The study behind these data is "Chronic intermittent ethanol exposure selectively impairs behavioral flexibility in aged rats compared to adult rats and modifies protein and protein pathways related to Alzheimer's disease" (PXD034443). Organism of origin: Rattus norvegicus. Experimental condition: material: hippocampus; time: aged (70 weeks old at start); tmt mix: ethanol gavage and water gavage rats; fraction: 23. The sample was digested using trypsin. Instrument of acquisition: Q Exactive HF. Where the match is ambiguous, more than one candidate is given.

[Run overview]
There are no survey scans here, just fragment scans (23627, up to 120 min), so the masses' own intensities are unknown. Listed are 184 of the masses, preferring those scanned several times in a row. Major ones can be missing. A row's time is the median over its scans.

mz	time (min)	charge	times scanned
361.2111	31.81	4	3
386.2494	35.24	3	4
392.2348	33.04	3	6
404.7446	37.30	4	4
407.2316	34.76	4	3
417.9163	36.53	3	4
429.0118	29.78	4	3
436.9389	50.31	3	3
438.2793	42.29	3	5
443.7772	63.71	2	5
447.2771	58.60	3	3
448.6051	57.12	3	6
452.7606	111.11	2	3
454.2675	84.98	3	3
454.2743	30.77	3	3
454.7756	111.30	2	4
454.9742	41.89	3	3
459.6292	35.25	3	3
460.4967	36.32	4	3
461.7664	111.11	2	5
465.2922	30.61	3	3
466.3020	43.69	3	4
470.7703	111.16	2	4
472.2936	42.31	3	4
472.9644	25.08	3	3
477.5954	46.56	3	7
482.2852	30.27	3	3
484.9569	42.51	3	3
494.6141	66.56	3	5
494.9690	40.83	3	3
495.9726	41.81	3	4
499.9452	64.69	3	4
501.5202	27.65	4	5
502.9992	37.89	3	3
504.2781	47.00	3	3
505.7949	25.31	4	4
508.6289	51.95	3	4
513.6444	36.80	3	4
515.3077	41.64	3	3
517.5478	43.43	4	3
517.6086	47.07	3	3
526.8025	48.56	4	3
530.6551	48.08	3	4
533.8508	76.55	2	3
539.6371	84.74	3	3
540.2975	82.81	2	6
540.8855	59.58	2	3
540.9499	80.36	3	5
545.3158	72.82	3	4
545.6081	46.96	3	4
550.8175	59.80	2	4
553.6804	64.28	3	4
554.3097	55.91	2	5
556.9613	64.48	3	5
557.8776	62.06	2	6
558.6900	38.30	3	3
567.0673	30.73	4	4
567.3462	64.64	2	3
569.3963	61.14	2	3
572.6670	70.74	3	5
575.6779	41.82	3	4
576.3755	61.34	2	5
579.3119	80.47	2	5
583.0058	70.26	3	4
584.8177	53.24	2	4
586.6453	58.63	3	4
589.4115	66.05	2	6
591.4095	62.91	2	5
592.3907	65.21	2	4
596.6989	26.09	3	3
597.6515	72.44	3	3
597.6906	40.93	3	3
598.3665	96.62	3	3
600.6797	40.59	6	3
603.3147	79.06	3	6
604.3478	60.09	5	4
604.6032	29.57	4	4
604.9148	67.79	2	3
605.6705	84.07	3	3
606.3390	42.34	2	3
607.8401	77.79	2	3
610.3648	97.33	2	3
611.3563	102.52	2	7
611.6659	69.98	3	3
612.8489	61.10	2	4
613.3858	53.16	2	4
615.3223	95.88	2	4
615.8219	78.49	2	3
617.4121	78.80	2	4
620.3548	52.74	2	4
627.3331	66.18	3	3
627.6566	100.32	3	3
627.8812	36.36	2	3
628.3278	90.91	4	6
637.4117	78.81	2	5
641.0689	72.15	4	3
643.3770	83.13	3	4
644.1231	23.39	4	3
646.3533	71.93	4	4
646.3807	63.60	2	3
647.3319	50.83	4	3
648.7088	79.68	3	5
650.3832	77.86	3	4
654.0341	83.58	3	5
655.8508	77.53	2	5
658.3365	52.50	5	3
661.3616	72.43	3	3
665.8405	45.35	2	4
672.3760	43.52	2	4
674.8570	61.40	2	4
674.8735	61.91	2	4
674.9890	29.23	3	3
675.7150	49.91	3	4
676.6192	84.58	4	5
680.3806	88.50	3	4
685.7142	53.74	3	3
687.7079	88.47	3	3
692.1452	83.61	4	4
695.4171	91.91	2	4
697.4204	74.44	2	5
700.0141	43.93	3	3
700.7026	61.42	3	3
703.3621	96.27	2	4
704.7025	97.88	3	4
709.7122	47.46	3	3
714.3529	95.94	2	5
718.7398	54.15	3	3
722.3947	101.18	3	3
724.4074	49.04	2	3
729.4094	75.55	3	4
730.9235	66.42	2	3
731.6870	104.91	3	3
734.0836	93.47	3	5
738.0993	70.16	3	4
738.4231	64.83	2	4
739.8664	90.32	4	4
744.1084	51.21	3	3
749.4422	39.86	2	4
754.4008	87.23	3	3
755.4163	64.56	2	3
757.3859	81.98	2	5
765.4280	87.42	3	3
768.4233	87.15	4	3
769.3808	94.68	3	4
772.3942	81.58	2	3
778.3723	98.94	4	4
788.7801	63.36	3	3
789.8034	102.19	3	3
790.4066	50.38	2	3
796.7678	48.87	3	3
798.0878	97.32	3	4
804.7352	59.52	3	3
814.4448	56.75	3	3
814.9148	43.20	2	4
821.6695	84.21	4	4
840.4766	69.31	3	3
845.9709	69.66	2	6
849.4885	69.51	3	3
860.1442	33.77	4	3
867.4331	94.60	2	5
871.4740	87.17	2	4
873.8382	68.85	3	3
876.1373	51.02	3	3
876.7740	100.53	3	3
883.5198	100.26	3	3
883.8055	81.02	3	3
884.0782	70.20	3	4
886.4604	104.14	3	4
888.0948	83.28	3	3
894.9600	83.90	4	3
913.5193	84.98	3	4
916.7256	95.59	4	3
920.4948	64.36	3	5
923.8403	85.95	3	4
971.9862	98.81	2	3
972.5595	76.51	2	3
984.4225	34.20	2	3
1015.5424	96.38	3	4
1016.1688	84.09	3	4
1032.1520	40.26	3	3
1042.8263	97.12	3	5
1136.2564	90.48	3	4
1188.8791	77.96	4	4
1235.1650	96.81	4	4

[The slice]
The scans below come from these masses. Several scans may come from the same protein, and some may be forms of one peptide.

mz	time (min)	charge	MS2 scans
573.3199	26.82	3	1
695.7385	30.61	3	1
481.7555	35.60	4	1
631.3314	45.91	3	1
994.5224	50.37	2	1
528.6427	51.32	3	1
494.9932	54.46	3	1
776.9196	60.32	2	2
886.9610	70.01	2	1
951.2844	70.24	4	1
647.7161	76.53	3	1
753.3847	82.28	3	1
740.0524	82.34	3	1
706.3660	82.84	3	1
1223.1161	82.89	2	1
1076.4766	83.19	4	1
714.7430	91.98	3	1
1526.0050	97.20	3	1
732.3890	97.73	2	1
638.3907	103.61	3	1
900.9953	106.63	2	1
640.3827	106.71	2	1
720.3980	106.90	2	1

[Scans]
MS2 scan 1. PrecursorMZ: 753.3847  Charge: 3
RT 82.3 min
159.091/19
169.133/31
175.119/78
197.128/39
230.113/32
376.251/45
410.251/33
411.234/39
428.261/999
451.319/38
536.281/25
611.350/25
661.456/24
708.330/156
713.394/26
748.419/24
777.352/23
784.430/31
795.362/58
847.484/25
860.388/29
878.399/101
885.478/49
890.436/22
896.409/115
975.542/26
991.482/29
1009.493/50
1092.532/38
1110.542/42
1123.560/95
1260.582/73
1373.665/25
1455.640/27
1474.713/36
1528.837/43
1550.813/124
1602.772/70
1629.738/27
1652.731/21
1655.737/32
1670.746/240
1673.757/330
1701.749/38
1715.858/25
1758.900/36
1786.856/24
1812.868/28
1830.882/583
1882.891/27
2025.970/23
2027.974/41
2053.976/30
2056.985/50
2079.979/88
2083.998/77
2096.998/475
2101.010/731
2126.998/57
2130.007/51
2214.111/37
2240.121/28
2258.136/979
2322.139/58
Ions assigned: nothing assigned
Best candidate: none found

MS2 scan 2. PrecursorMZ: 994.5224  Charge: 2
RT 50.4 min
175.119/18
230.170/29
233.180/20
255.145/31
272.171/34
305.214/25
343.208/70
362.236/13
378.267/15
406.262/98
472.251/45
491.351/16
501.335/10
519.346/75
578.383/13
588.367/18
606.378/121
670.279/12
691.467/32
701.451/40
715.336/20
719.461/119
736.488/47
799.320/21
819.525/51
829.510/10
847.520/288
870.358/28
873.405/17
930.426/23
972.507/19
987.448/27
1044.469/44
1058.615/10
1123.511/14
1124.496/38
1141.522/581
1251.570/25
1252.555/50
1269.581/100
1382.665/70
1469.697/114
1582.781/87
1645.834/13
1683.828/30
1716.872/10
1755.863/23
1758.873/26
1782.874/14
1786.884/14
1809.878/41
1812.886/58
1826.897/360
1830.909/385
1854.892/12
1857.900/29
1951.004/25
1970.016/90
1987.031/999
Ions assigned: 1141.522 -> y13 | 847.520 -> b5 | 606.378 -> b3 | 719.461 -> b4 | 1469.697 -> y16 | 1269.581 -> y14 | 406.262 -> b1 | 1582.781 -> y17 | 519.346 -> b2 | 1382.665 -> y15 | 343.208 -> y3 | 819.525 -> a5 | 1252.555 -> y14-NH3 | 472.251 -> y4 | 1044.469 -> y12 | 701.451 -> b4-H2O | 1124.496 -> y13-NH3 | 272.171 -> y2 | 691.467 -> a4 | 255.145 -> y2-NH3 | 987.448 -> y11 | 305.214 -> whole tag | 1251.570 -> y14-H2O | 930.426 -> y10 | 715.336 -> y7 | 588.367 -> b3-H2O | 175.119 -> y1 | 873.405 -> y9 | 491.351 -> a2 | 378.267 -> a1 | 1123.511 -> y13-H2O | 1645.834 -> b15 | 578.383 -> a3 | 1716.872 -> b16 | 829.510 -> b5-H2O | 501.335 -> b2-H2O | 1058.615 -> b8
Best candidate: [TMTpro]-TLSLQPGGGGTGGEEAPR
Estimated probability: 99%
Could also be: none
From: Adhesion G protein-coupled receptor B2 (Adgrb2, D3ZN99)

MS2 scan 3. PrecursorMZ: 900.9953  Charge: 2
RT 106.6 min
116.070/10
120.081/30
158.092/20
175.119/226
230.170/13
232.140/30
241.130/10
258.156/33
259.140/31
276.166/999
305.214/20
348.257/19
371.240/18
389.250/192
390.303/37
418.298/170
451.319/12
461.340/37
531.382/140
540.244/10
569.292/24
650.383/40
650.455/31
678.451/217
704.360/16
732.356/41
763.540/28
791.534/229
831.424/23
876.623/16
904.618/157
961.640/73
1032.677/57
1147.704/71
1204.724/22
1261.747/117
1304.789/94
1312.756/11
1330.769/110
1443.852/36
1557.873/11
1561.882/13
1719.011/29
Ions assigned: 276.166 -> y2 | 791.534 -> b4 | 175.119 -> y1 | 678.451 -> b3 | 389.250 -> y3 | 418.298 -> b1 | 904.618 -> b5 | 531.382 -> b2 | 1261.747 -> b10 | 961.640 -> b6 | 1147.704 -> b8 | 1032.677 -> b7 | 390.303 -> a1 | 258.156 -> y2-H2O | 259.140 -> y2-NH3 | 650.455 -> a3 | 120.081 -> imm. F | 763.540 -> a4 | 1204.724 -> b9 | 158.092 -> y1-NH3 | 305.214 -> whole tag | 371.240 -> y3-H2O | 876.623 -> a5 | 540.244 -> y4
Best candidate: [TMTpro]-LLFLLGADGGC[Trioxidation]ITR
Estimated probability: 90%
Could also be: none
From: NADH-ubiquinone oxidoreductase 75 kDa subunit, mitochondrial (Ndufs1, Q66HF1)

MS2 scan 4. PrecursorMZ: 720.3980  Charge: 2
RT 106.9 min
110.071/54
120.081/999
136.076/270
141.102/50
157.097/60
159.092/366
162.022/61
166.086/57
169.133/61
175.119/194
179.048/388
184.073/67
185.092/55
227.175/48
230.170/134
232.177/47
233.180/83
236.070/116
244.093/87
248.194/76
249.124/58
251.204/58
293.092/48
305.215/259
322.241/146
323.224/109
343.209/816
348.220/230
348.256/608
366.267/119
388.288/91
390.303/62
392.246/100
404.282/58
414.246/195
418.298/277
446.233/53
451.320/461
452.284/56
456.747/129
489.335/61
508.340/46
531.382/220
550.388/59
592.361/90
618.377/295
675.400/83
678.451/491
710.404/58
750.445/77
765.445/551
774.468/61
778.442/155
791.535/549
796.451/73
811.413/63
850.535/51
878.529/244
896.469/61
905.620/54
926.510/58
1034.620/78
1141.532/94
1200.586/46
Relative to scan 3, the neutral mass is about 361.19 Da lighter. The peaks in common include scan 3's b1, b2, b3 and b4. Shifted by that mass: scan 3's y4 to 179.048 (y1 here).
Ions assigned: 120.081 -> imm. F | 791.535 -> b4 | 678.451 -> b3 | 179.048 -> y1 | 418.298 -> b1 | 305.215 -> whole tag | 531.382 -> b2 | 236.070 -> y2 | 244.093 -> int. GAD | 390.303 -> a1 | 293.092 -> y3
Best candidate: [TMTpro]-LLFLLGADGGC[Carbamidomethyl]
Estimated probability: 99%
Could also be: none
From: NADH-ubiquinone oxidoreductase 75 kDa subunit, mitochondrial (Ndufs1, Q66HF1)

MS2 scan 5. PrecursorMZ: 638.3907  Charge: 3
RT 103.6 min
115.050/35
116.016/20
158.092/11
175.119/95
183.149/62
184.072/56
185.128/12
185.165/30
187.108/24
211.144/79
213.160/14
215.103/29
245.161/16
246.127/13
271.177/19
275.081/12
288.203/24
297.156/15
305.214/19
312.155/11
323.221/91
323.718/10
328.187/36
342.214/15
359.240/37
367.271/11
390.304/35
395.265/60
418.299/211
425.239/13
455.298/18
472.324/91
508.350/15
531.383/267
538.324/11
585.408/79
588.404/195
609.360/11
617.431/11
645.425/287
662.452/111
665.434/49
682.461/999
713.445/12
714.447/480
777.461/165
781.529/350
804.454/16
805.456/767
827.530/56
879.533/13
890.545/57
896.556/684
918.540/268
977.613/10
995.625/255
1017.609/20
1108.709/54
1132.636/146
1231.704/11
Ions assigned: 682.461 -> y6 | 805.456 -> b5 | 896.556 -> y8 | 781.529 -> y7 | 645.425 -> b4 | 918.540 -> b6 | 531.383 -> b2 | 995.625 -> y9 | 418.299 -> b1 | 588.404 -> b3 | 777.461 -> a5 | 1132.636 -> b8 | 175.119 -> y1 | 472.324 -> y4 | 585.408 -> y5 | 211.144 -> int. PL | 183.149 -> int. PL-CO | 395.265 -> int. PLLA | 890.545 -> a6 | 1108.709 -> y10 | 665.434 -> y6-NH3 | 359.240 -> y3 | 328.187 -> int. LVD | 115.050 -> int. GG | 390.304 -> a1 | 185.165 -> int. LV-CO | 215.103 -> int. VD | 187.108 -> int. VD-CO | 288.203 -> y2 | 1017.609 -> b7 | 271.177 -> y2-NH3 | 305.214 -> whole tag | 455.298 -> y4-NH3 | 508.350 -> int. PLLAL | 342.214 -> y3-NH3 | 213.160 -> int. LV | 425.239 -> int. DVPL | 879.533 -> y8-NH3 | 185.128 -> int. LA | 275.081 -> int. GGC[Carbamidomethyl] | 158.092 -> y1-NH3 | 312.155 -> int. DVP | 1231.704 -> b9 | 617.431 -> a4 | 977.613 -> y9-H2O
Best candidate: [TMTpro]-LLGGC[Carbamidomethyl]LVDVPLLALR
Estimated probability: 99%
Could also be: none
From: Transmembrane protein 121B (Tmem121b, M0R697)

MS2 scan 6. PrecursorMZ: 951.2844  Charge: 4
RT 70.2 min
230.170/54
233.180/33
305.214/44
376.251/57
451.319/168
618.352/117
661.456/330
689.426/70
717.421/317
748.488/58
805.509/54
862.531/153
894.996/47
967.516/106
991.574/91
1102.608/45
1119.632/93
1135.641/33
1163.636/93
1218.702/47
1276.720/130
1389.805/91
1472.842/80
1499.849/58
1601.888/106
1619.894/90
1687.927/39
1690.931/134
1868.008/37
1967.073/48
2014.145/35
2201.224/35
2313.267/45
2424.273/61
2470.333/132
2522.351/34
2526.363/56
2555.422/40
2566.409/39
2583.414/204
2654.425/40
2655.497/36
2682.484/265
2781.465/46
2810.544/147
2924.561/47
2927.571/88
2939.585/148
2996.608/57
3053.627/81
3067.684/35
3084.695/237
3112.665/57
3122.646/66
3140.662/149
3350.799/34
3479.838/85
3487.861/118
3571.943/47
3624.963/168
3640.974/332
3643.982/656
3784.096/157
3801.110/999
Ions assigned: nothing assigned
Best candidate: no peptide assigned

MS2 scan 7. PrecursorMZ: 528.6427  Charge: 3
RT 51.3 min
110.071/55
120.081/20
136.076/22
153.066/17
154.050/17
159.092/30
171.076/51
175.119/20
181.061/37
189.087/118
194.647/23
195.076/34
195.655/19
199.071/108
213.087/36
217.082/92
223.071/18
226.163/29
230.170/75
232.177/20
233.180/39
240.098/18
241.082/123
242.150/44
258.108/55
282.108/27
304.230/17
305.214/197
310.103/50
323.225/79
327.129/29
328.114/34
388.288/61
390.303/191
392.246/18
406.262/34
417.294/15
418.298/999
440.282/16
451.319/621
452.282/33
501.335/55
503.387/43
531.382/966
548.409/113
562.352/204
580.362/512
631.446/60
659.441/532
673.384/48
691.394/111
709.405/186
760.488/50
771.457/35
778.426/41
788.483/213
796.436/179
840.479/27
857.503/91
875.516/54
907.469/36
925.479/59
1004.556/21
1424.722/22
Ions assigned: 418.298 -> b1 | 531.382 -> b2 | 451.319 -> y1 | 659.441 -> b3 | 580.362 -> y2 | 788.483 -> b4 | 562.352 -> y2-H2O | 305.214 -> whole tag | 390.303 -> a1 | 709.405 -> y3 | 796.436 -> y4 | 189.087 -> int. ES-CO | 691.394 -> y3-H2O | 199.071 -> int. ES-H2O | 217.082 -> int. ES | 857.503 -> b5-H2O | 631.446 -> a3 | 925.479 -> y5 | 258.108 -> int. QE | 875.516 -> b5 | 760.488 -> a4 | 242.150 -> int. LQ | 503.387 -> a2 | 778.426 -> y4-H2O | 907.469 -> y5-H2O | 771.457 -> b4-NH3 | 226.163 -> y1^2+ | 1004.556 -> b6 | 240.098 -> int. QE-H2O
Best candidate: [TMTpro]-ILQESEEK[TMTpro]
Estimated probability: 99%
Could also be: none
From: Protein PIGBOS1 (Pigbos1, C0HLN0)

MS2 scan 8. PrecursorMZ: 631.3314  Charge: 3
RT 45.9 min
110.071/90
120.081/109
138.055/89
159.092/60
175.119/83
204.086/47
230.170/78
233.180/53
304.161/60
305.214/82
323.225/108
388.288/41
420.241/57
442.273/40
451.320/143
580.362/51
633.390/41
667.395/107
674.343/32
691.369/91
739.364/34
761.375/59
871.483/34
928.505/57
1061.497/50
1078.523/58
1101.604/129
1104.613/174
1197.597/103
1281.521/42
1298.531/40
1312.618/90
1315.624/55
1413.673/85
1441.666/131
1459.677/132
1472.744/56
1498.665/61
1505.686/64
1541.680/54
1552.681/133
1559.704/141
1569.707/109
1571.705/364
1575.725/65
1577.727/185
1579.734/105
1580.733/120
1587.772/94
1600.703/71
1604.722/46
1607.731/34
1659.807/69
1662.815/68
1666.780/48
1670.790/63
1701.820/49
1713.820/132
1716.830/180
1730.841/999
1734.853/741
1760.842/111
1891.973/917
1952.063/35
Ions assigned: 1891.973 -> prec | 451.320 -> y1 | 1441.666 -> b10 | 120.081 -> imm. F | 667.395 -> y3 | 691.369 -> b3 | 1312.618 -> b9 | 1413.673 -> a10 | 305.214 -> whole tag | 159.092 -> imm. W | 761.375 -> b4-NH3 | 1078.523 -> b7 | 420.241 -> b1 | 928.505 -> y6 | 1472.744 -> y10 | 580.362 -> y2 | 1061.497 -> b7-NH3 | 871.483 -> y5 | 674.343 -> b3-NH3
Best candidate: [TMTpro]-DRN[Deamidated]SWGGFSEK[TMTpro]
Estimated probability: 99%
Could also be: none
From: Atlastin-1 (Atl1, Q6PST4)

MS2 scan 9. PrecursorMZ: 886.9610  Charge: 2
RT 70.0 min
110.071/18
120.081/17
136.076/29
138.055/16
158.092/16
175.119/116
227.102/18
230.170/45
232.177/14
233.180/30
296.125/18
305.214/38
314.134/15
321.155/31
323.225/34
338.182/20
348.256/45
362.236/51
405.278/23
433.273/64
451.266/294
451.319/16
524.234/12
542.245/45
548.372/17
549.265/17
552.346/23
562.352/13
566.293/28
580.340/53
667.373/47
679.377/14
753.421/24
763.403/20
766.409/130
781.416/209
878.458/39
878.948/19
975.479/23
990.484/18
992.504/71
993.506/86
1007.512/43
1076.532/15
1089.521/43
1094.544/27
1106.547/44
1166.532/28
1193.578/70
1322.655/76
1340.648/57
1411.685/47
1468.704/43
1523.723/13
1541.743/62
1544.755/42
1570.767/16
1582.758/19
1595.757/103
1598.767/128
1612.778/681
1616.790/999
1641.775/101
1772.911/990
Ions assigned: 1772.911 -> prec | 451.266 -> y3 | 781.416 -> b5 | 766.409 -> y6 | 175.119 -> y1 | 993.506 -> y8 M+1 | 1322.655 -> b10 | 992.504 -> y8 | 1193.578 -> y10 | 433.273 -> b2 | 1340.648 -> y11 | 580.340 -> b3 | 362.236 -> b1 | 667.373 -> b4 | 1411.685 -> y12 | 542.245 -> int. PESLD | 1106.547 -> y9 | 1007.512 -> b7 | 1089.521 -> y9-NH3 | 305.214 -> whole tag | 321.155 -> y2-NH3 | 136.076 -> imm. Y | 566.293 -> y4 | 1094.544 -> b8 | 753.421 -> a5 | 975.479 -> y8-NH3 | 405.278 -> a2 | 552.346 -> a3 | 763.403 -> b5-H2O | 338.182 -> y2 | 990.484 -> b7-NH3 | 296.125 -> int. PES-H2O | 549.265 -> y4-NH3 | 120.081 -> imm. F | 158.092 -> y1-NH3 | 314.134 -> int. PES | 1076.532 -> b8-H2O | 679.377 -> y5
Best candidate: [TMTpro]-GAFSNPESLDLYR
Estimated probability: 99%
Could also be: none
From: Acetoacetyl-CoA synthetase (Aacs, Q9JMI1)

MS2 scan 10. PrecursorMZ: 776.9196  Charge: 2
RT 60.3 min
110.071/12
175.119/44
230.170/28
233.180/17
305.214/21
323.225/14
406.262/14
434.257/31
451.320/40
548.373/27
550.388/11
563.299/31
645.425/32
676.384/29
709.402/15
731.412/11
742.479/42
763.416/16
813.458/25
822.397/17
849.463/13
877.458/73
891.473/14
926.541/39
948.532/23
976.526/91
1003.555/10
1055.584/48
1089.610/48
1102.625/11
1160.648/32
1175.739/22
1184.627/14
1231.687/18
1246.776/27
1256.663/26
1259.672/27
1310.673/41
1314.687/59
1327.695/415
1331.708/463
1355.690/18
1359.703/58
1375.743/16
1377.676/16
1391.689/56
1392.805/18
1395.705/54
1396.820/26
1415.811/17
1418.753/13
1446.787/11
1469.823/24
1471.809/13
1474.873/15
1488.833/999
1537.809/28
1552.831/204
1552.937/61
Ions assigned: 1552.831 -> prec | 976.526 -> b6 | 877.458 -> b5 | 1055.584 -> y10-CH4SO | 1089.610 -> b7 | 175.119 -> y1 | 926.541 -> y9-CH4SO | 1160.648 -> b8 | 434.257 -> b1 | 563.299 -> b2 | 676.384 -> b3 | 813.458 -> y8-CH4SO | 948.532 -> a6 | 305.214 -> whole tag | 1231.687 -> b9 | 763.416 -> b4 | 406.262 -> a1 | 849.463 -> a5
Best candidate: [TMTpro]-EELSNVLAAM[Oxidation]R
Estimated probability: 90%
Could also be: none
From: Large ribosomal subunit protein eL36 (Rpl36, P39032)

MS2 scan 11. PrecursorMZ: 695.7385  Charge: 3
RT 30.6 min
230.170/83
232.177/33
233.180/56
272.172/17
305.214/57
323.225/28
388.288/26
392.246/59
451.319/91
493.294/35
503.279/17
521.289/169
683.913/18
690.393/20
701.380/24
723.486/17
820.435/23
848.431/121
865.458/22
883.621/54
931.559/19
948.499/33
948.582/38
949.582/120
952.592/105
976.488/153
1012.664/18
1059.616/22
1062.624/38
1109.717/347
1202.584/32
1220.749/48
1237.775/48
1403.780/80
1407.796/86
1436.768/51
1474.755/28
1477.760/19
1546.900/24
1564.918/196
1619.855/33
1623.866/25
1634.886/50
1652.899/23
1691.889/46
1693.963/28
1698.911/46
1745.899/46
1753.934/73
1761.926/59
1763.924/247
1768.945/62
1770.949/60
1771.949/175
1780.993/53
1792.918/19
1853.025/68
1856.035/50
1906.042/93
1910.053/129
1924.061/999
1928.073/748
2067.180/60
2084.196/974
Ions assigned: 1109.717 -> y4 | 1564.918 -> y8 | 521.289 -> b2 | 976.488 -> b6 | 848.431 -> b5 | 451.319 -> y1 | 392.246 -> b1 | 305.214 -> whole tag | 883.621 -> y2 | 1634.886 -> b9 | 1220.749 -> y5-NH3 | 1237.775 -> y5 | 493.294 -> a2 | 948.499 -> a6 | 1202.584 -> b8 | 1693.963 -> y9 | 701.380 -> b4-H2O | 1546.900 -> y8-H2O | 820.435 -> a5 | 683.913 -> y6^2+ | 1012.664 -> y3 | 503.279 -> b2-H2O
Best candidate: [TMTpro]-SEPTEQPEK[TMTpro]K[TMTpro]
Estimated probability: 99%
Could also be: none
From: Atlastin-1 (Atl1, Q6PST4)

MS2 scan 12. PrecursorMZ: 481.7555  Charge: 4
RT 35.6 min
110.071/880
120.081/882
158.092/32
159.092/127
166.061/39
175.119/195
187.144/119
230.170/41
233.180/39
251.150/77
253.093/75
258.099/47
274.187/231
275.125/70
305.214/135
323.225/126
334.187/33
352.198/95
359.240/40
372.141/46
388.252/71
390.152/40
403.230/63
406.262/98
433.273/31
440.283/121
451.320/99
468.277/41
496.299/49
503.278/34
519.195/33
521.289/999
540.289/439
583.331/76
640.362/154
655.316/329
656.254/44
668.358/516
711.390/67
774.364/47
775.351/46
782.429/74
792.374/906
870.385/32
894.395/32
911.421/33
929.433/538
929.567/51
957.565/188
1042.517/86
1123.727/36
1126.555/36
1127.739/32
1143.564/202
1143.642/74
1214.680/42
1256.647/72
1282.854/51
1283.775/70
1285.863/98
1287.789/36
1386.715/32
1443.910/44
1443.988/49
Ions assigned: 521.289 -> b2 | 792.374 -> y6 | 120.081 -> imm. F | 110.071 -> imm. H | 929.433 -> y7 | 668.358 -> b3 | 540.289 -> y4 | 655.316 -> y5 | 274.187 -> y2 | 1143.564 -> y9 | 175.119 -> y1 | 640.362 -> a3 | 305.214 -> whole tag | 406.262 -> b1 | 352.198 -> int. TLH | 1042.517 -> y8 | 251.150 -> int. LH | 253.093 -> int. HD | 1256.647 -> y10 | 275.125 -> int. HH | 403.230 -> y3 | 774.364 -> y6-H2O | 775.351 -> y6-NH3 | 390.152 -> int. HHD | 503.278 -> b2-H2O | 519.195 -> int. HDHE | 911.421 -> y7-H2O | 334.187 -> int. TLH-H2O | 158.092 -> y1-NH3
Best candidate: [TMTpro]-TDFLTLHHDHEVR
Estimated probability: 99%
Could also be: none
From: Sad1 and UNC84 domain containing 1 (Sun1, A0A8I6A5F2)

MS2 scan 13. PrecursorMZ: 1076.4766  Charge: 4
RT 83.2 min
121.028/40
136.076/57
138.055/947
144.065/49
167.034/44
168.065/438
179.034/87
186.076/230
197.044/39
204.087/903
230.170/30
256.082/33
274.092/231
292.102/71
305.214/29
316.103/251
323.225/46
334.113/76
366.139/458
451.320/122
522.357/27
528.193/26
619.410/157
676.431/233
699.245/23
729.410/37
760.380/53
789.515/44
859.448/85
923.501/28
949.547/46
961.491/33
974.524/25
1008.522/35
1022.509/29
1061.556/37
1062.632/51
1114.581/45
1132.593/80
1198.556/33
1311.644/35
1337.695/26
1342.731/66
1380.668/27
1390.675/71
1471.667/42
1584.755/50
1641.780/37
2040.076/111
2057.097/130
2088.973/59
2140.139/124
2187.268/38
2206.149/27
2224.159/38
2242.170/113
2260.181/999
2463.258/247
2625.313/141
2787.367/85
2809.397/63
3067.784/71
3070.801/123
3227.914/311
Ions assigned: 2260.181 -> Y1 | 138.055 -> HexNAc fragment | 204.087 -> HexNAc | 366.139 -> HexHexNAc | 168.065 -> HexNAc-2H2O | 2463.258 -> Y2 | 676.431 -> y4 | 274.092 -> NeuAc-H2O | 186.076 -> HexNAc-H2O | 619.410 -> y3 | 2625.313 -> Y3 | 2057.097 -> Y0 | 451.320 -> y1 | 2787.367 -> Y4 | 292.102 -> NeuAc | 1062.632 -> y7 | 144.065 -> HexNAc fragment | 949.547 -> y6 | 789.515 -> y5 | 305.214 -> whole tag | 522.357 -> y2 | 1337.695 -> y9 | 528.193 -> Hex2HexNAc
Best candidate: [TMTpro]-N[Glycan:HexNAc5Hex4NeuAc2]STLC[Carbamidomethyl]DLC[Carbamidomethyl]IGPAK[TMTpro]
Estimated probability: 90%
Could also be: none
From: Serotransferrin (Tf, P12346)

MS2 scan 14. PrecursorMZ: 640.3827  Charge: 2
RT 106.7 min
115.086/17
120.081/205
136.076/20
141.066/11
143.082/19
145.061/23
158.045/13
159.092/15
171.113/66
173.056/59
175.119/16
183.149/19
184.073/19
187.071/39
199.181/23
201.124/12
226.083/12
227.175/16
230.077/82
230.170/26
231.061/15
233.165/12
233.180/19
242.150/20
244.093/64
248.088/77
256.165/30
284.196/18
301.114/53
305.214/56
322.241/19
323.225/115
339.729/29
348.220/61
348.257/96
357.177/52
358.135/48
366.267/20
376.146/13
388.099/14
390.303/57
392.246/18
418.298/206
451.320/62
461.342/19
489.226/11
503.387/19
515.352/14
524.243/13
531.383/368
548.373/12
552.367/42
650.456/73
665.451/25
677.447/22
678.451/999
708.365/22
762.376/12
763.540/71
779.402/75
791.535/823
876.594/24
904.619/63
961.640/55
Compared with scan 4, this peptide measures about 160.03 Da lighter. Shared peaks include scan 4's b1, b2, b3 and b4.
Ions assigned: 678.451 -> b3 | 791.535 -> b4 | 531.383 -> b2 | 418.298 -> b1 | 120.081 -> imm. F | 230.077 -> y3-H2O | 248.088 -> y3 | 650.456 -> a3 | 763.540 -> a4 | 171.113 -> int. LG | 244.093 -> int. GAD | 904.619 -> b5 | 173.056 -> int. DG | 390.303 -> a1 | 305.214 -> whole tag | 961.640 -> b6 | 301.114 -> y4-H2O | 357.177 -> int. LGAD | 358.135 -> y5-H2O | 187.071 -> int. AD | 145.061 -> int. DG-CO | 199.181 -> int. LL-CO | 242.150 -> int. LGA | 503.387 -> a2 | 284.196 -> int. LLG | 227.175 -> int. LL | 376.146 -> y5 | 489.226 -> y6
Best candidate: [TMTpro]-LLFLLGADGG
Estimated probability: 99%
Could also be: none
From: NADH-ubiquinone oxidoreductase 75 kDa subunit, mitochondrial (Ndufs1, Q66HF1)

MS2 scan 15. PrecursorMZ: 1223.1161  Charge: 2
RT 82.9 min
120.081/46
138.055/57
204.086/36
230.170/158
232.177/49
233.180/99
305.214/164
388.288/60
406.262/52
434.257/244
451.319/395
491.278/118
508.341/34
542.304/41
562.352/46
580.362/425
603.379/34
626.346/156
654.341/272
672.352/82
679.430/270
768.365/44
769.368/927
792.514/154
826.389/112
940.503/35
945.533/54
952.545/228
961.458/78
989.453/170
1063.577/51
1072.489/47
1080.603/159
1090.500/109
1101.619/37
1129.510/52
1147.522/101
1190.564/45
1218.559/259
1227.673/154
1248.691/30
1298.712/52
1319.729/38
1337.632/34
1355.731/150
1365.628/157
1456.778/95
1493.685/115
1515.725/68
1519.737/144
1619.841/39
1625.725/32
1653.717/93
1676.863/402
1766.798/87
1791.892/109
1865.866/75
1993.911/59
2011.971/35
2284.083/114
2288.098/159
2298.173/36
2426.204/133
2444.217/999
Ions assigned: 769.368 -> b4 | 580.362 -> y2 | 1676.863 -> y12 | 451.319 -> y1 | 654.341 -> b3 | 679.430 -> y3 | 1218.559 -> b9 | 434.257 -> b1 | 952.545 -> y5 | 989.453 -> b6 | 305.214 -> whole tag | 1080.603 -> y6 | 1365.628 -> b10 | 626.346 -> a3 | 792.514 -> y4 | 1227.673 -> y7 | 1355.731 -> y9 | 491.278 -> b2 | 1493.685 -> b11 | 826.389 -> b5 | 1090.500 -> b7 | 1791.892 -> y13 | 1147.522 -> b8 | 1456.778 -> y10 | 1653.717 -> b12 | 1766.798 -> b13 | 961.458 -> a6 | 1865.866 -> b14 | 406.262 -> a1 | 1298.712 -> y8 | 1129.510 -> b8-H2O | 1063.577 -> y6-NH3 | 1072.489 -> b7-H2O | 120.081 -> imm. F | 562.352 -> y2-H2O | 1190.564 -> a9 | 1619.841 -> y11 | 2011.971 -> y15 | 1337.632 -> a10 | 1625.725 -> a12
Best candidate: [TMTpro]-EGYN[Deamidated]GYTGAFQC[Carbamidomethyl]LVEK[TMTpro]
Estimated probability: 99%
Could also be: none
From: Serotransferrin (Tf, P12346)

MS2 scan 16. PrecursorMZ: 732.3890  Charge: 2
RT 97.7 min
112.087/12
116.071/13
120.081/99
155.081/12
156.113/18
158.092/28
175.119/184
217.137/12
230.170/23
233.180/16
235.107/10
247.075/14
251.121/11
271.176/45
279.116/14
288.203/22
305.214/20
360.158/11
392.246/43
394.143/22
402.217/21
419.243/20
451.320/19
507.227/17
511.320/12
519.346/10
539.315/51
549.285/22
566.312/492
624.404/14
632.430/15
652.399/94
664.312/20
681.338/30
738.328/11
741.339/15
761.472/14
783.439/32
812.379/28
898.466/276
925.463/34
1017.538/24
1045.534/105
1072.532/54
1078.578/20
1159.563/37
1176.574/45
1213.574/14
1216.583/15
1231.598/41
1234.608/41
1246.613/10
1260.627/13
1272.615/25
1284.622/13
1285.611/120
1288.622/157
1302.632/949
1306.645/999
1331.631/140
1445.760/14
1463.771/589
Ions assigned: 1463.771 -> prec | 566.312 -> y4 | 898.466 -> b5 | 175.119 -> y1 | 1045.534 -> b6 | 120.081 -> imm. F | 652.399 -> b3 | 1072.532 -> y8 | 539.315 -> b2 | 271.176 -> y2-NH3 | 1176.574 -> b7 | 392.246 -> b1 | 925.463 -> y7 | 783.439 -> b4 | 681.338 -> y5 | 158.092 -> y1-NH3 | 812.379 -> y6 | 1017.538 -> a6 | 394.143 -> int. MDF | 288.203 -> y2 | 549.285 -> y4-NH3 | 402.217 -> y3-NH3 | 419.243 -> y3 | 664.312 -> y5-NH3 | 305.214 -> whole tag | 507.227 -> int. FLMD | 624.404 -> a3 | 112.087 -> imm. R-NH3 | 511.320 -> a2 | 360.158 -> int. LMD
Best candidate: [TMTpro]-SFLMDFMLR
Estimated probability: 99%
Could also be: none
From: Atlastin-1 (Atl1, Q6PST4)

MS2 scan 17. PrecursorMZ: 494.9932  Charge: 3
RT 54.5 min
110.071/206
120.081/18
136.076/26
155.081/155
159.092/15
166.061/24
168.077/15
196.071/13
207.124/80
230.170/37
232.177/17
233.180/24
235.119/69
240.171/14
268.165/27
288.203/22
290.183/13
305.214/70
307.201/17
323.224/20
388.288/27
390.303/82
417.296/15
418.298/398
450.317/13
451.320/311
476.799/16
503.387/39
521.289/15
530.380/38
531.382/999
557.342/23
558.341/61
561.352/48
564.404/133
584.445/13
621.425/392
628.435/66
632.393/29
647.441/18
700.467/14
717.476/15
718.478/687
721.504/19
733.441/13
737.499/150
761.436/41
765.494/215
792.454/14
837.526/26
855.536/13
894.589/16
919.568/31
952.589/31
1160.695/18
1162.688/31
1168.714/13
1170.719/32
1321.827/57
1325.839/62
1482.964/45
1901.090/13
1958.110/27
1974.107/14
Ions assigned: 531.382 -> b2 | 718.478 -> y4 | 418.298 -> b1 | 621.425 -> y3 | 451.320 -> y1 | 765.494 -> b4 | 110.071 -> imm. H | 155.081 -> int. PG | 737.499 -> a4 | 564.404 -> y2 | 390.303 -> a1 | 207.124 -> int. PH-CO | 305.214 -> whole tag | 235.119 -> int. PH | 628.435 -> b3 | 1482.964 -> prec | 503.387 -> a2 | 952.589 -> y6 | 919.568 -> b6 | 268.165 -> int. PGL | 476.799 -> y6^2+ | 700.467 -> y4-H2O | 855.536 -> y5
Best candidate: [TMTpro]-LLPHPGLK[TMTpro]
Estimated probability: 99%
Could also be: none
From: Atlastin-1 (Atl1, Q6PST4)

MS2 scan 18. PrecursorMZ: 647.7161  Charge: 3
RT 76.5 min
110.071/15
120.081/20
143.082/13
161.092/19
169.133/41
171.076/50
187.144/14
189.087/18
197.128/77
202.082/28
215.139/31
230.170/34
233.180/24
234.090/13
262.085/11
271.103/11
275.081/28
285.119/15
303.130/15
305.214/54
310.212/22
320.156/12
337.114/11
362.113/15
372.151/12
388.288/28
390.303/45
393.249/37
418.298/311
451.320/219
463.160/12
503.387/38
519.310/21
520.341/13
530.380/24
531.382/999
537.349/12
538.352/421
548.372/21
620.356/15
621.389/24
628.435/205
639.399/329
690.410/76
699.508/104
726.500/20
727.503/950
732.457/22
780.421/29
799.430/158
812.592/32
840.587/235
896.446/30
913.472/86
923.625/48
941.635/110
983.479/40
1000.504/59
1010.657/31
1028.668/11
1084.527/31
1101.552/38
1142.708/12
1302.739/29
Ions assigned: 531.382 -> b2 | 727.503 -> b4 | 538.352 -> y2 | 639.399 -> y3 | 418.298 -> b1 | 840.587 -> b5 | 451.320 -> y1 | 628.435 -> b3 | 799.430 -> y4 | 941.635 -> b6 | 699.508 -> a4 | 913.472 -> y5 | 197.128 -> int. PV | 1000.504 -> y6 | 305.214 -> whole tag | 171.076 -> int. TS-H2O | 923.625 -> b6-H2O | 390.303 -> a1 | 169.133 -> int. PV-CO | 983.479 -> y6-NH3 | 1101.552 -> y7 | 503.387 -> a2 | 812.592 -> a5 | 1084.527 -> y7-NH3 | 1010.657 -> b7-H2O | 215.139 -> int. IT | 896.446 -> y5-NH3 | 1302.739 -> b9 | 275.081 -> int. NC[Carbamidomethyl] | 202.082 -> int. SN | 621.389 -> y3-H2O | 310.212 -> int. IPV | 161.092 -> int. TS-CO | 189.087 -> int. TS | 303.130 -> int. TSN | 362.113 -> int. SNC[Carbamidomethyl] | 285.119 -> int. TSN-H2O | 187.144 -> int. IT-CO | 234.090 -> int. C[Carbamidomethyl]T-CO | 520.341 -> y2-H2O | 463.160 -> int. TSNC[Carbamidomethyl] | 1142.708 -> b8 | 262.085 -> int. C[Carbamidomethyl]T | 1028.668 -> b7
Best candidate: [TMTpro]-LIPVITSNC[Carbamidomethyl]TSK[TMTpro]
Estimated probability: 99%
Could also be: none
From: Cytoplasmic linker associated protein 1 (Clasp1, F1LNQ9)

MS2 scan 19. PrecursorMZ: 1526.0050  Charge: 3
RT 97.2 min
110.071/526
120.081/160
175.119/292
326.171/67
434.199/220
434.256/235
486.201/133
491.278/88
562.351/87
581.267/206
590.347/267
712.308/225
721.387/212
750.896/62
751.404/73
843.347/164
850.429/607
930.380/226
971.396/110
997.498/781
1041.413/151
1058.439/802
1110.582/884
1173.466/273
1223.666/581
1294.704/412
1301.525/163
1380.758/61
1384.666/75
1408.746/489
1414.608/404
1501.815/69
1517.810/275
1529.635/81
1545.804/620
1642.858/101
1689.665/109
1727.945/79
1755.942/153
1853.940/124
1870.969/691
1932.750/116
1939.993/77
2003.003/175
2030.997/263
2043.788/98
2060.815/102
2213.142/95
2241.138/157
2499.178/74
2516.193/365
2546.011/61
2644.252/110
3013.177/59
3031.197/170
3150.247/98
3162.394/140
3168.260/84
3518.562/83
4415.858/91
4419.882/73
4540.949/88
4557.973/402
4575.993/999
Ions assigned: 4575.993 -> prec | 1110.582 -> b7 | 1058.439 -> y9 | 997.498 -> b6 | 1870.969 -> b14 | 1545.804 -> b11 | 850.429 -> b5 | 1223.666 -> b8 | 110.071 -> imm. H | 1408.746 -> b10 | 1294.704 -> b9 | 1414.608 -> y12 | 2516.193 -> b19 | 175.119 -> y1 | 1517.810 -> a11 | 1173.466 -> y10 | 590.347 -> b3 | 2030.997 -> b15 | 434.256 -> b1 | 930.380 -> y8 | 712.308 -> y6 | 434.199 -> y4 | 721.387 -> b4 | 581.267 -> y5 | 2003.003 -> a15 | 3031.197 -> y26 | 843.347 -> y7 | 1301.525 -> y11 | 120.081 -> imm. F | 2241.138 -> b17 | 1755.942 -> b13 | 1041.413 -> y9-NH3 | 3162.394 -> b25 | 486.201 -> int. PLDC[Carbamidomethyl] | 1853.940 -> b14-NH3 | 1932.750 -> y17 | 2644.252 -> b20 | 1689.665 -> y14 | 2060.815 -> y18 | 1642.858 -> b12 | 2043.788 -> y18-NH3 | 3150.247 -> y27-H2O | 2213.142 -> a17 | 491.278 -> b2 | 562.351 -> a3 | 3168.260 -> y27 | 3518.562 -> b28 | 1529.635 -> y13 | 1727.945 -> a13 | 2499.178 -> b19-NH3 | 326.171 -> int. PLD | 2546.011 -> y22 | 1380.758 -> a10 | 3013.177 -> y26-H2O
Best candidate: [TMTpro]-EGVMEFLLANHPLDC[Carbamidomethyl]PIC[Carbamidomethyl]DQGGEC[Carbamidomethyl]DLQDQSMMFGSDR
Estimated probability: 99%
Could also be: none
From: NADH-ubiquinone oxidoreductase 75 kDa subunit, mitochondrial (Ndufs1, Q66HF1)

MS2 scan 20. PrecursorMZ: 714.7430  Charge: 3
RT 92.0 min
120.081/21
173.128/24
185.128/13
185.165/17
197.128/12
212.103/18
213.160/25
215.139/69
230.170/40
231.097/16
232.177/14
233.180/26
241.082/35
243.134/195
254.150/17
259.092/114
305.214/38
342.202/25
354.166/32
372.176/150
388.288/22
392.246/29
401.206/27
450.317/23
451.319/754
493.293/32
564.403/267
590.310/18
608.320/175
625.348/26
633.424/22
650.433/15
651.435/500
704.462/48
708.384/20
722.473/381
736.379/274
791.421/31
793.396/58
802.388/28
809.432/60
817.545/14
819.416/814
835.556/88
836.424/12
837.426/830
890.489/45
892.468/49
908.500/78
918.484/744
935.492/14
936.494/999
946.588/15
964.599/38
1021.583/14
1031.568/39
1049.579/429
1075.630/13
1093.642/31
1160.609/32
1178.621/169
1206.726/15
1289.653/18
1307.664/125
Ions assigned: 936.494 -> b6 | 837.426 -> b5 | 819.416 -> b5-H2O | 451.319 -> y1 | 918.484 -> b6-H2O | 651.435 -> y3 | 1049.579 -> b7 | 722.473 -> y4 | 736.379 -> b4 | 564.403 -> y2 | 243.134 -> int. LE | 608.320 -> b3 | 1178.621 -> b8 | 372.176 -> int. LEE | 1307.664 -> b9 | 259.092 -> int. EE | 835.556 -> y5 | 908.500 -> a6 | 215.139 -> int. LE-CO | 809.432 -> a5 | 704.462 -> y4-H2O | 1031.568 -> b7-H2O | 964.599 -> y6 | 305.214 -> whole tag | 241.082 -> int. EE-H2O | 354.166 -> int. LEE-H2O | 493.293 -> b2 | 1160.609 -> b8-H2O | 1093.642 -> y7 | 392.246 -> b1 | 342.202 -> int. VLE | 213.160 -> int. VL | 633.424 -> y3-H2O | 708.384 -> a4 | 1289.653 -> b9-H2O | 590.310 -> b3-H2O | 185.165 -> int. VL-CO | 231.097 -> int. EE-CO | 946.588 -> y6-H2O | 1206.726 -> y8 | 1021.583 -> a7 | 817.545 -> y5-H2O | 185.128 -> int. LA | 1075.630 -> y7-H2O
Best candidate: [TMTpro]-STDQTVLEELASIK[TMTpro]
Estimated probability: 99%
Could also be: none
From: RAN binding protein 9 (Ranbp9, A0A8I5Y176)

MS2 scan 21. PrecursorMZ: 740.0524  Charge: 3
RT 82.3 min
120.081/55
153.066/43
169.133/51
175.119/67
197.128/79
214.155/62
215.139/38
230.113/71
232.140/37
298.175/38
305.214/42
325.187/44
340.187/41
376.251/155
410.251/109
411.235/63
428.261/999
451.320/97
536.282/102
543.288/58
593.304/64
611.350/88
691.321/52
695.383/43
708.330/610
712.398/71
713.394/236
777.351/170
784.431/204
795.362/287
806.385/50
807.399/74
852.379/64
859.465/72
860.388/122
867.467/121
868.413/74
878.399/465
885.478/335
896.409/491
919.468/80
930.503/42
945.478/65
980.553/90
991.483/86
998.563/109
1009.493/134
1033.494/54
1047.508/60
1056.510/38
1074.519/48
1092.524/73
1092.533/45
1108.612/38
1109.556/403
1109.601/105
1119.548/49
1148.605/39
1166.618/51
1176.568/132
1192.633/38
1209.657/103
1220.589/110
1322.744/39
Ions assigned: nothing assigned
Best candidate: no peptide assigned

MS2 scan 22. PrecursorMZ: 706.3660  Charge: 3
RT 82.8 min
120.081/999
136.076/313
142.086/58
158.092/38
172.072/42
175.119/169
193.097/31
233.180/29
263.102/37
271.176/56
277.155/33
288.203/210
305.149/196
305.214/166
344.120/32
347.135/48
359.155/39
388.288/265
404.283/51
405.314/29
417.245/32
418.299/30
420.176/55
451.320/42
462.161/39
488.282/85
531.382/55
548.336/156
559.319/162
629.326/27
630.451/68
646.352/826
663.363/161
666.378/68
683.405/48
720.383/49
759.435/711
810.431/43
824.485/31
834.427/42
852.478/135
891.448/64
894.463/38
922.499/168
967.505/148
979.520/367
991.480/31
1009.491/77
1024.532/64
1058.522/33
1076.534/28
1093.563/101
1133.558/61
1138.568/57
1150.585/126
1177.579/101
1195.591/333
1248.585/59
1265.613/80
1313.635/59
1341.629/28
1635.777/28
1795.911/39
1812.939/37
Ions assigned: 120.081 -> imm. F | 136.076 -> imm. Y | 175.119 -> y1 | 305.214 -> whole tag | 967.505 -> b6 | 852.478 -> b5 | 1150.585 -> y10 | 1093.563 -> y9 | 1265.613 -> y11 | 1024.532 -> b7 | 1133.558 -> y10-NH3 | 1248.585 -> y11-NH3 | 158.092 -> y1-NH3 | 344.120 -> int. NDN | 824.485 -> a5 | 418.299 -> b1 | 1076.534 -> y9-NH3
Best candidate: [TMTpro]-LAFESDGIIVSNDNYR
Estimated probability: 65%
Could also be: other, 35%
From: Zinc finger CCCH type containing 12C (Zc3h12c, A0A8I5XWR9), if the peptide is right

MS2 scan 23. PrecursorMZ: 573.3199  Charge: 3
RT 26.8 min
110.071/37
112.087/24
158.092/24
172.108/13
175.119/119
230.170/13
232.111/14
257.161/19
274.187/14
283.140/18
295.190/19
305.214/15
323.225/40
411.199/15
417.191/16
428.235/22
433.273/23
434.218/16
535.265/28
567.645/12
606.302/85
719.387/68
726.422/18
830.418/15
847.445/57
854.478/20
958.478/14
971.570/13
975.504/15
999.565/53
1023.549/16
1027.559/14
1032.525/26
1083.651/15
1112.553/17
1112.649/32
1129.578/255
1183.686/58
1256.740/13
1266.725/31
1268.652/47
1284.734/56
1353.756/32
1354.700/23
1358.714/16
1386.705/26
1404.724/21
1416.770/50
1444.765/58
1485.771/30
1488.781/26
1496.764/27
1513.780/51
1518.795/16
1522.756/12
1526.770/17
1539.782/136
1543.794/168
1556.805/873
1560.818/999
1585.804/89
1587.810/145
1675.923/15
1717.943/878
Ions assigned: 1717.943 -> prec | 1129.578 -> y10 | 175.119 -> y1 | 606.302 -> y5 | 719.387 -> y6 | 1183.686 -> b8 | 1444.765 -> b10 | 847.445 -> y7 | 1284.734 -> b9 | 999.565 -> b6 | 1416.770 -> a10 | 1268.652 -> y11-NH3 | 1112.649 -> b7 | 1266.725 -> b9-H2O | 535.265 -> y4 | 1032.525 -> y9 | 158.092 -> y1-NH3 | 112.087 -> imm. R-NH3 | 433.273 -> b1 | 854.478 -> b5-NH3 | 295.190 -> b2^2+ | 257.161 -> y2-NH3 | 726.422 -> b4-NH3 | 283.140 -> int. PGQ | 1112.553 -> y10-NH3 | 417.191 -> y3-NH3 | 434.218 -> y3 | 975.504 -> y8 | 830.418 -> y7-NH3 | 305.214 -> whole tag | 411.199 -> int. PGQQ | 274.187 -> y2 | 958.478 -> y8-NH3 | 1256.740 -> a9 | 971.570 -> a6 | 567.645 -> prec-NH3^3+
Best candidate: [TMTpro]-QRPGQQIATC[Carbamidomethyl]VR
Estimated probability: 99%
Could also be: none
From: Cold shock domain-containing protein E1 (Csde1, P18395)

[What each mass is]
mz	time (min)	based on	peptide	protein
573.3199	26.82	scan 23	[TMTpro]-QRPGQQIATC[Carbamidomethyl]VR	Csde1
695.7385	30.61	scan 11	[TMTpro]-SEPTEQPEK[TMTpro]K[TMTpro]	Atl1
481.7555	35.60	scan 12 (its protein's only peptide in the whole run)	[TMTpro]-TDFLTLHHDHEVR	Sun1 (rests on one peptide)
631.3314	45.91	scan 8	[TMTpro]-DRN[Deamidated]SWGGFSEK[TMTpro]	Atl1
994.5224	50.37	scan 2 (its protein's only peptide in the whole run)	[TMTpro]-TLSLQPGGGGTGGEEAPR	Adgrb2 (rests on one peptide)
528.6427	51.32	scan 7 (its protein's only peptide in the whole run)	[TMTpro]-ILQESEEK[TMTpro]	Pigbos1 (rests on one peptide)
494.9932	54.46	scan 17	[TMTpro]-LLPHPGLK[TMTpro]	Atl1
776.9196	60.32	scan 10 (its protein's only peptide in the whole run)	[TMTpro]-EELSNVLAAM[Oxidation]R	Rpl36 (rests on one peptide)
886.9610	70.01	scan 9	[TMTpro]-GAFSNPESLDLYR	Aacs
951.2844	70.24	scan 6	unlabelled	-
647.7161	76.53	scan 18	[TMTpro]-LIPVITSNC[Carbamidomethyl]TSK[TMTpro]	Clasp1
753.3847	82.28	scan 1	unlabelled	-
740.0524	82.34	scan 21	unlabelled	-
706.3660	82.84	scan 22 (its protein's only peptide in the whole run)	[TMTpro]-LAFESDGIIVSNDNYR (uncertain)	Zc3h12c, if the peptide is right (rests on one peptide)
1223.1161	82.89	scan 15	[TMTpro]-EGYN[Deamidated]GYTGAFQC[Carbamidomethyl]LVEK[TMTpro]	Tf
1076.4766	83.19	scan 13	[TMTpro]-N[Glycan:HexNAc5Hex4NeuAc2]STLC[Carbamidomethyl]DLC[Carbamidomethyl]IGPAK[TMTpro]	Tf
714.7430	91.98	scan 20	[TMTpro]-STDQTVLEELASIK[TMTpro]	Ranbp9
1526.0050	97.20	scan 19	[TMTpro]-EGVMEFLLANHPLDC[Carbamidomethyl]PIC[Carbamidomethyl]DQGGEC[Carbamidomethyl]DLQDQSMMFGSDR	Ndufs1
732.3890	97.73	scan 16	[TMTpro]-SFLMDFMLR	Atl1
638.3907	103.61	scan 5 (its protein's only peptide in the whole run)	[TMTpro]-LLGGC[Carbamidomethyl]LVDVPLLALR	Tmem121b (rests on one peptide)
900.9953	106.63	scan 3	[TMTpro]-LLFLLGADGGC[Trioxidation]ITR	Ndufs1
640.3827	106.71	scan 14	[TMTpro]-LLFLLGADGG	Ndufs1
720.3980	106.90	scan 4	[TMTpro]-LLFLLGADGGC[Carbamidomethyl]	Ndufs1

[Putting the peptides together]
- Scans 3, 4, 14 and 19: 4 peptides of NADH-ubiquinone oxidoreductase 75 kDa subunit, mitochondrial (Ndufs1, Q66HF1). These scans cover residues 114-150 and 544-557 of its 727 residues.
- Scans 8, 11, 16 and 17: 4 peptides of Atlastin-1 (Atl1, Q6PST4). These scans cover residues 7-17, 81-89, 268-275 and 547-556 of its 558 residues.
- Scans 13 and 15: 2 peptides of Serotransferrin (Tf, P12346). These scans cover residues 512-524 and 531-546 of its 698 residues.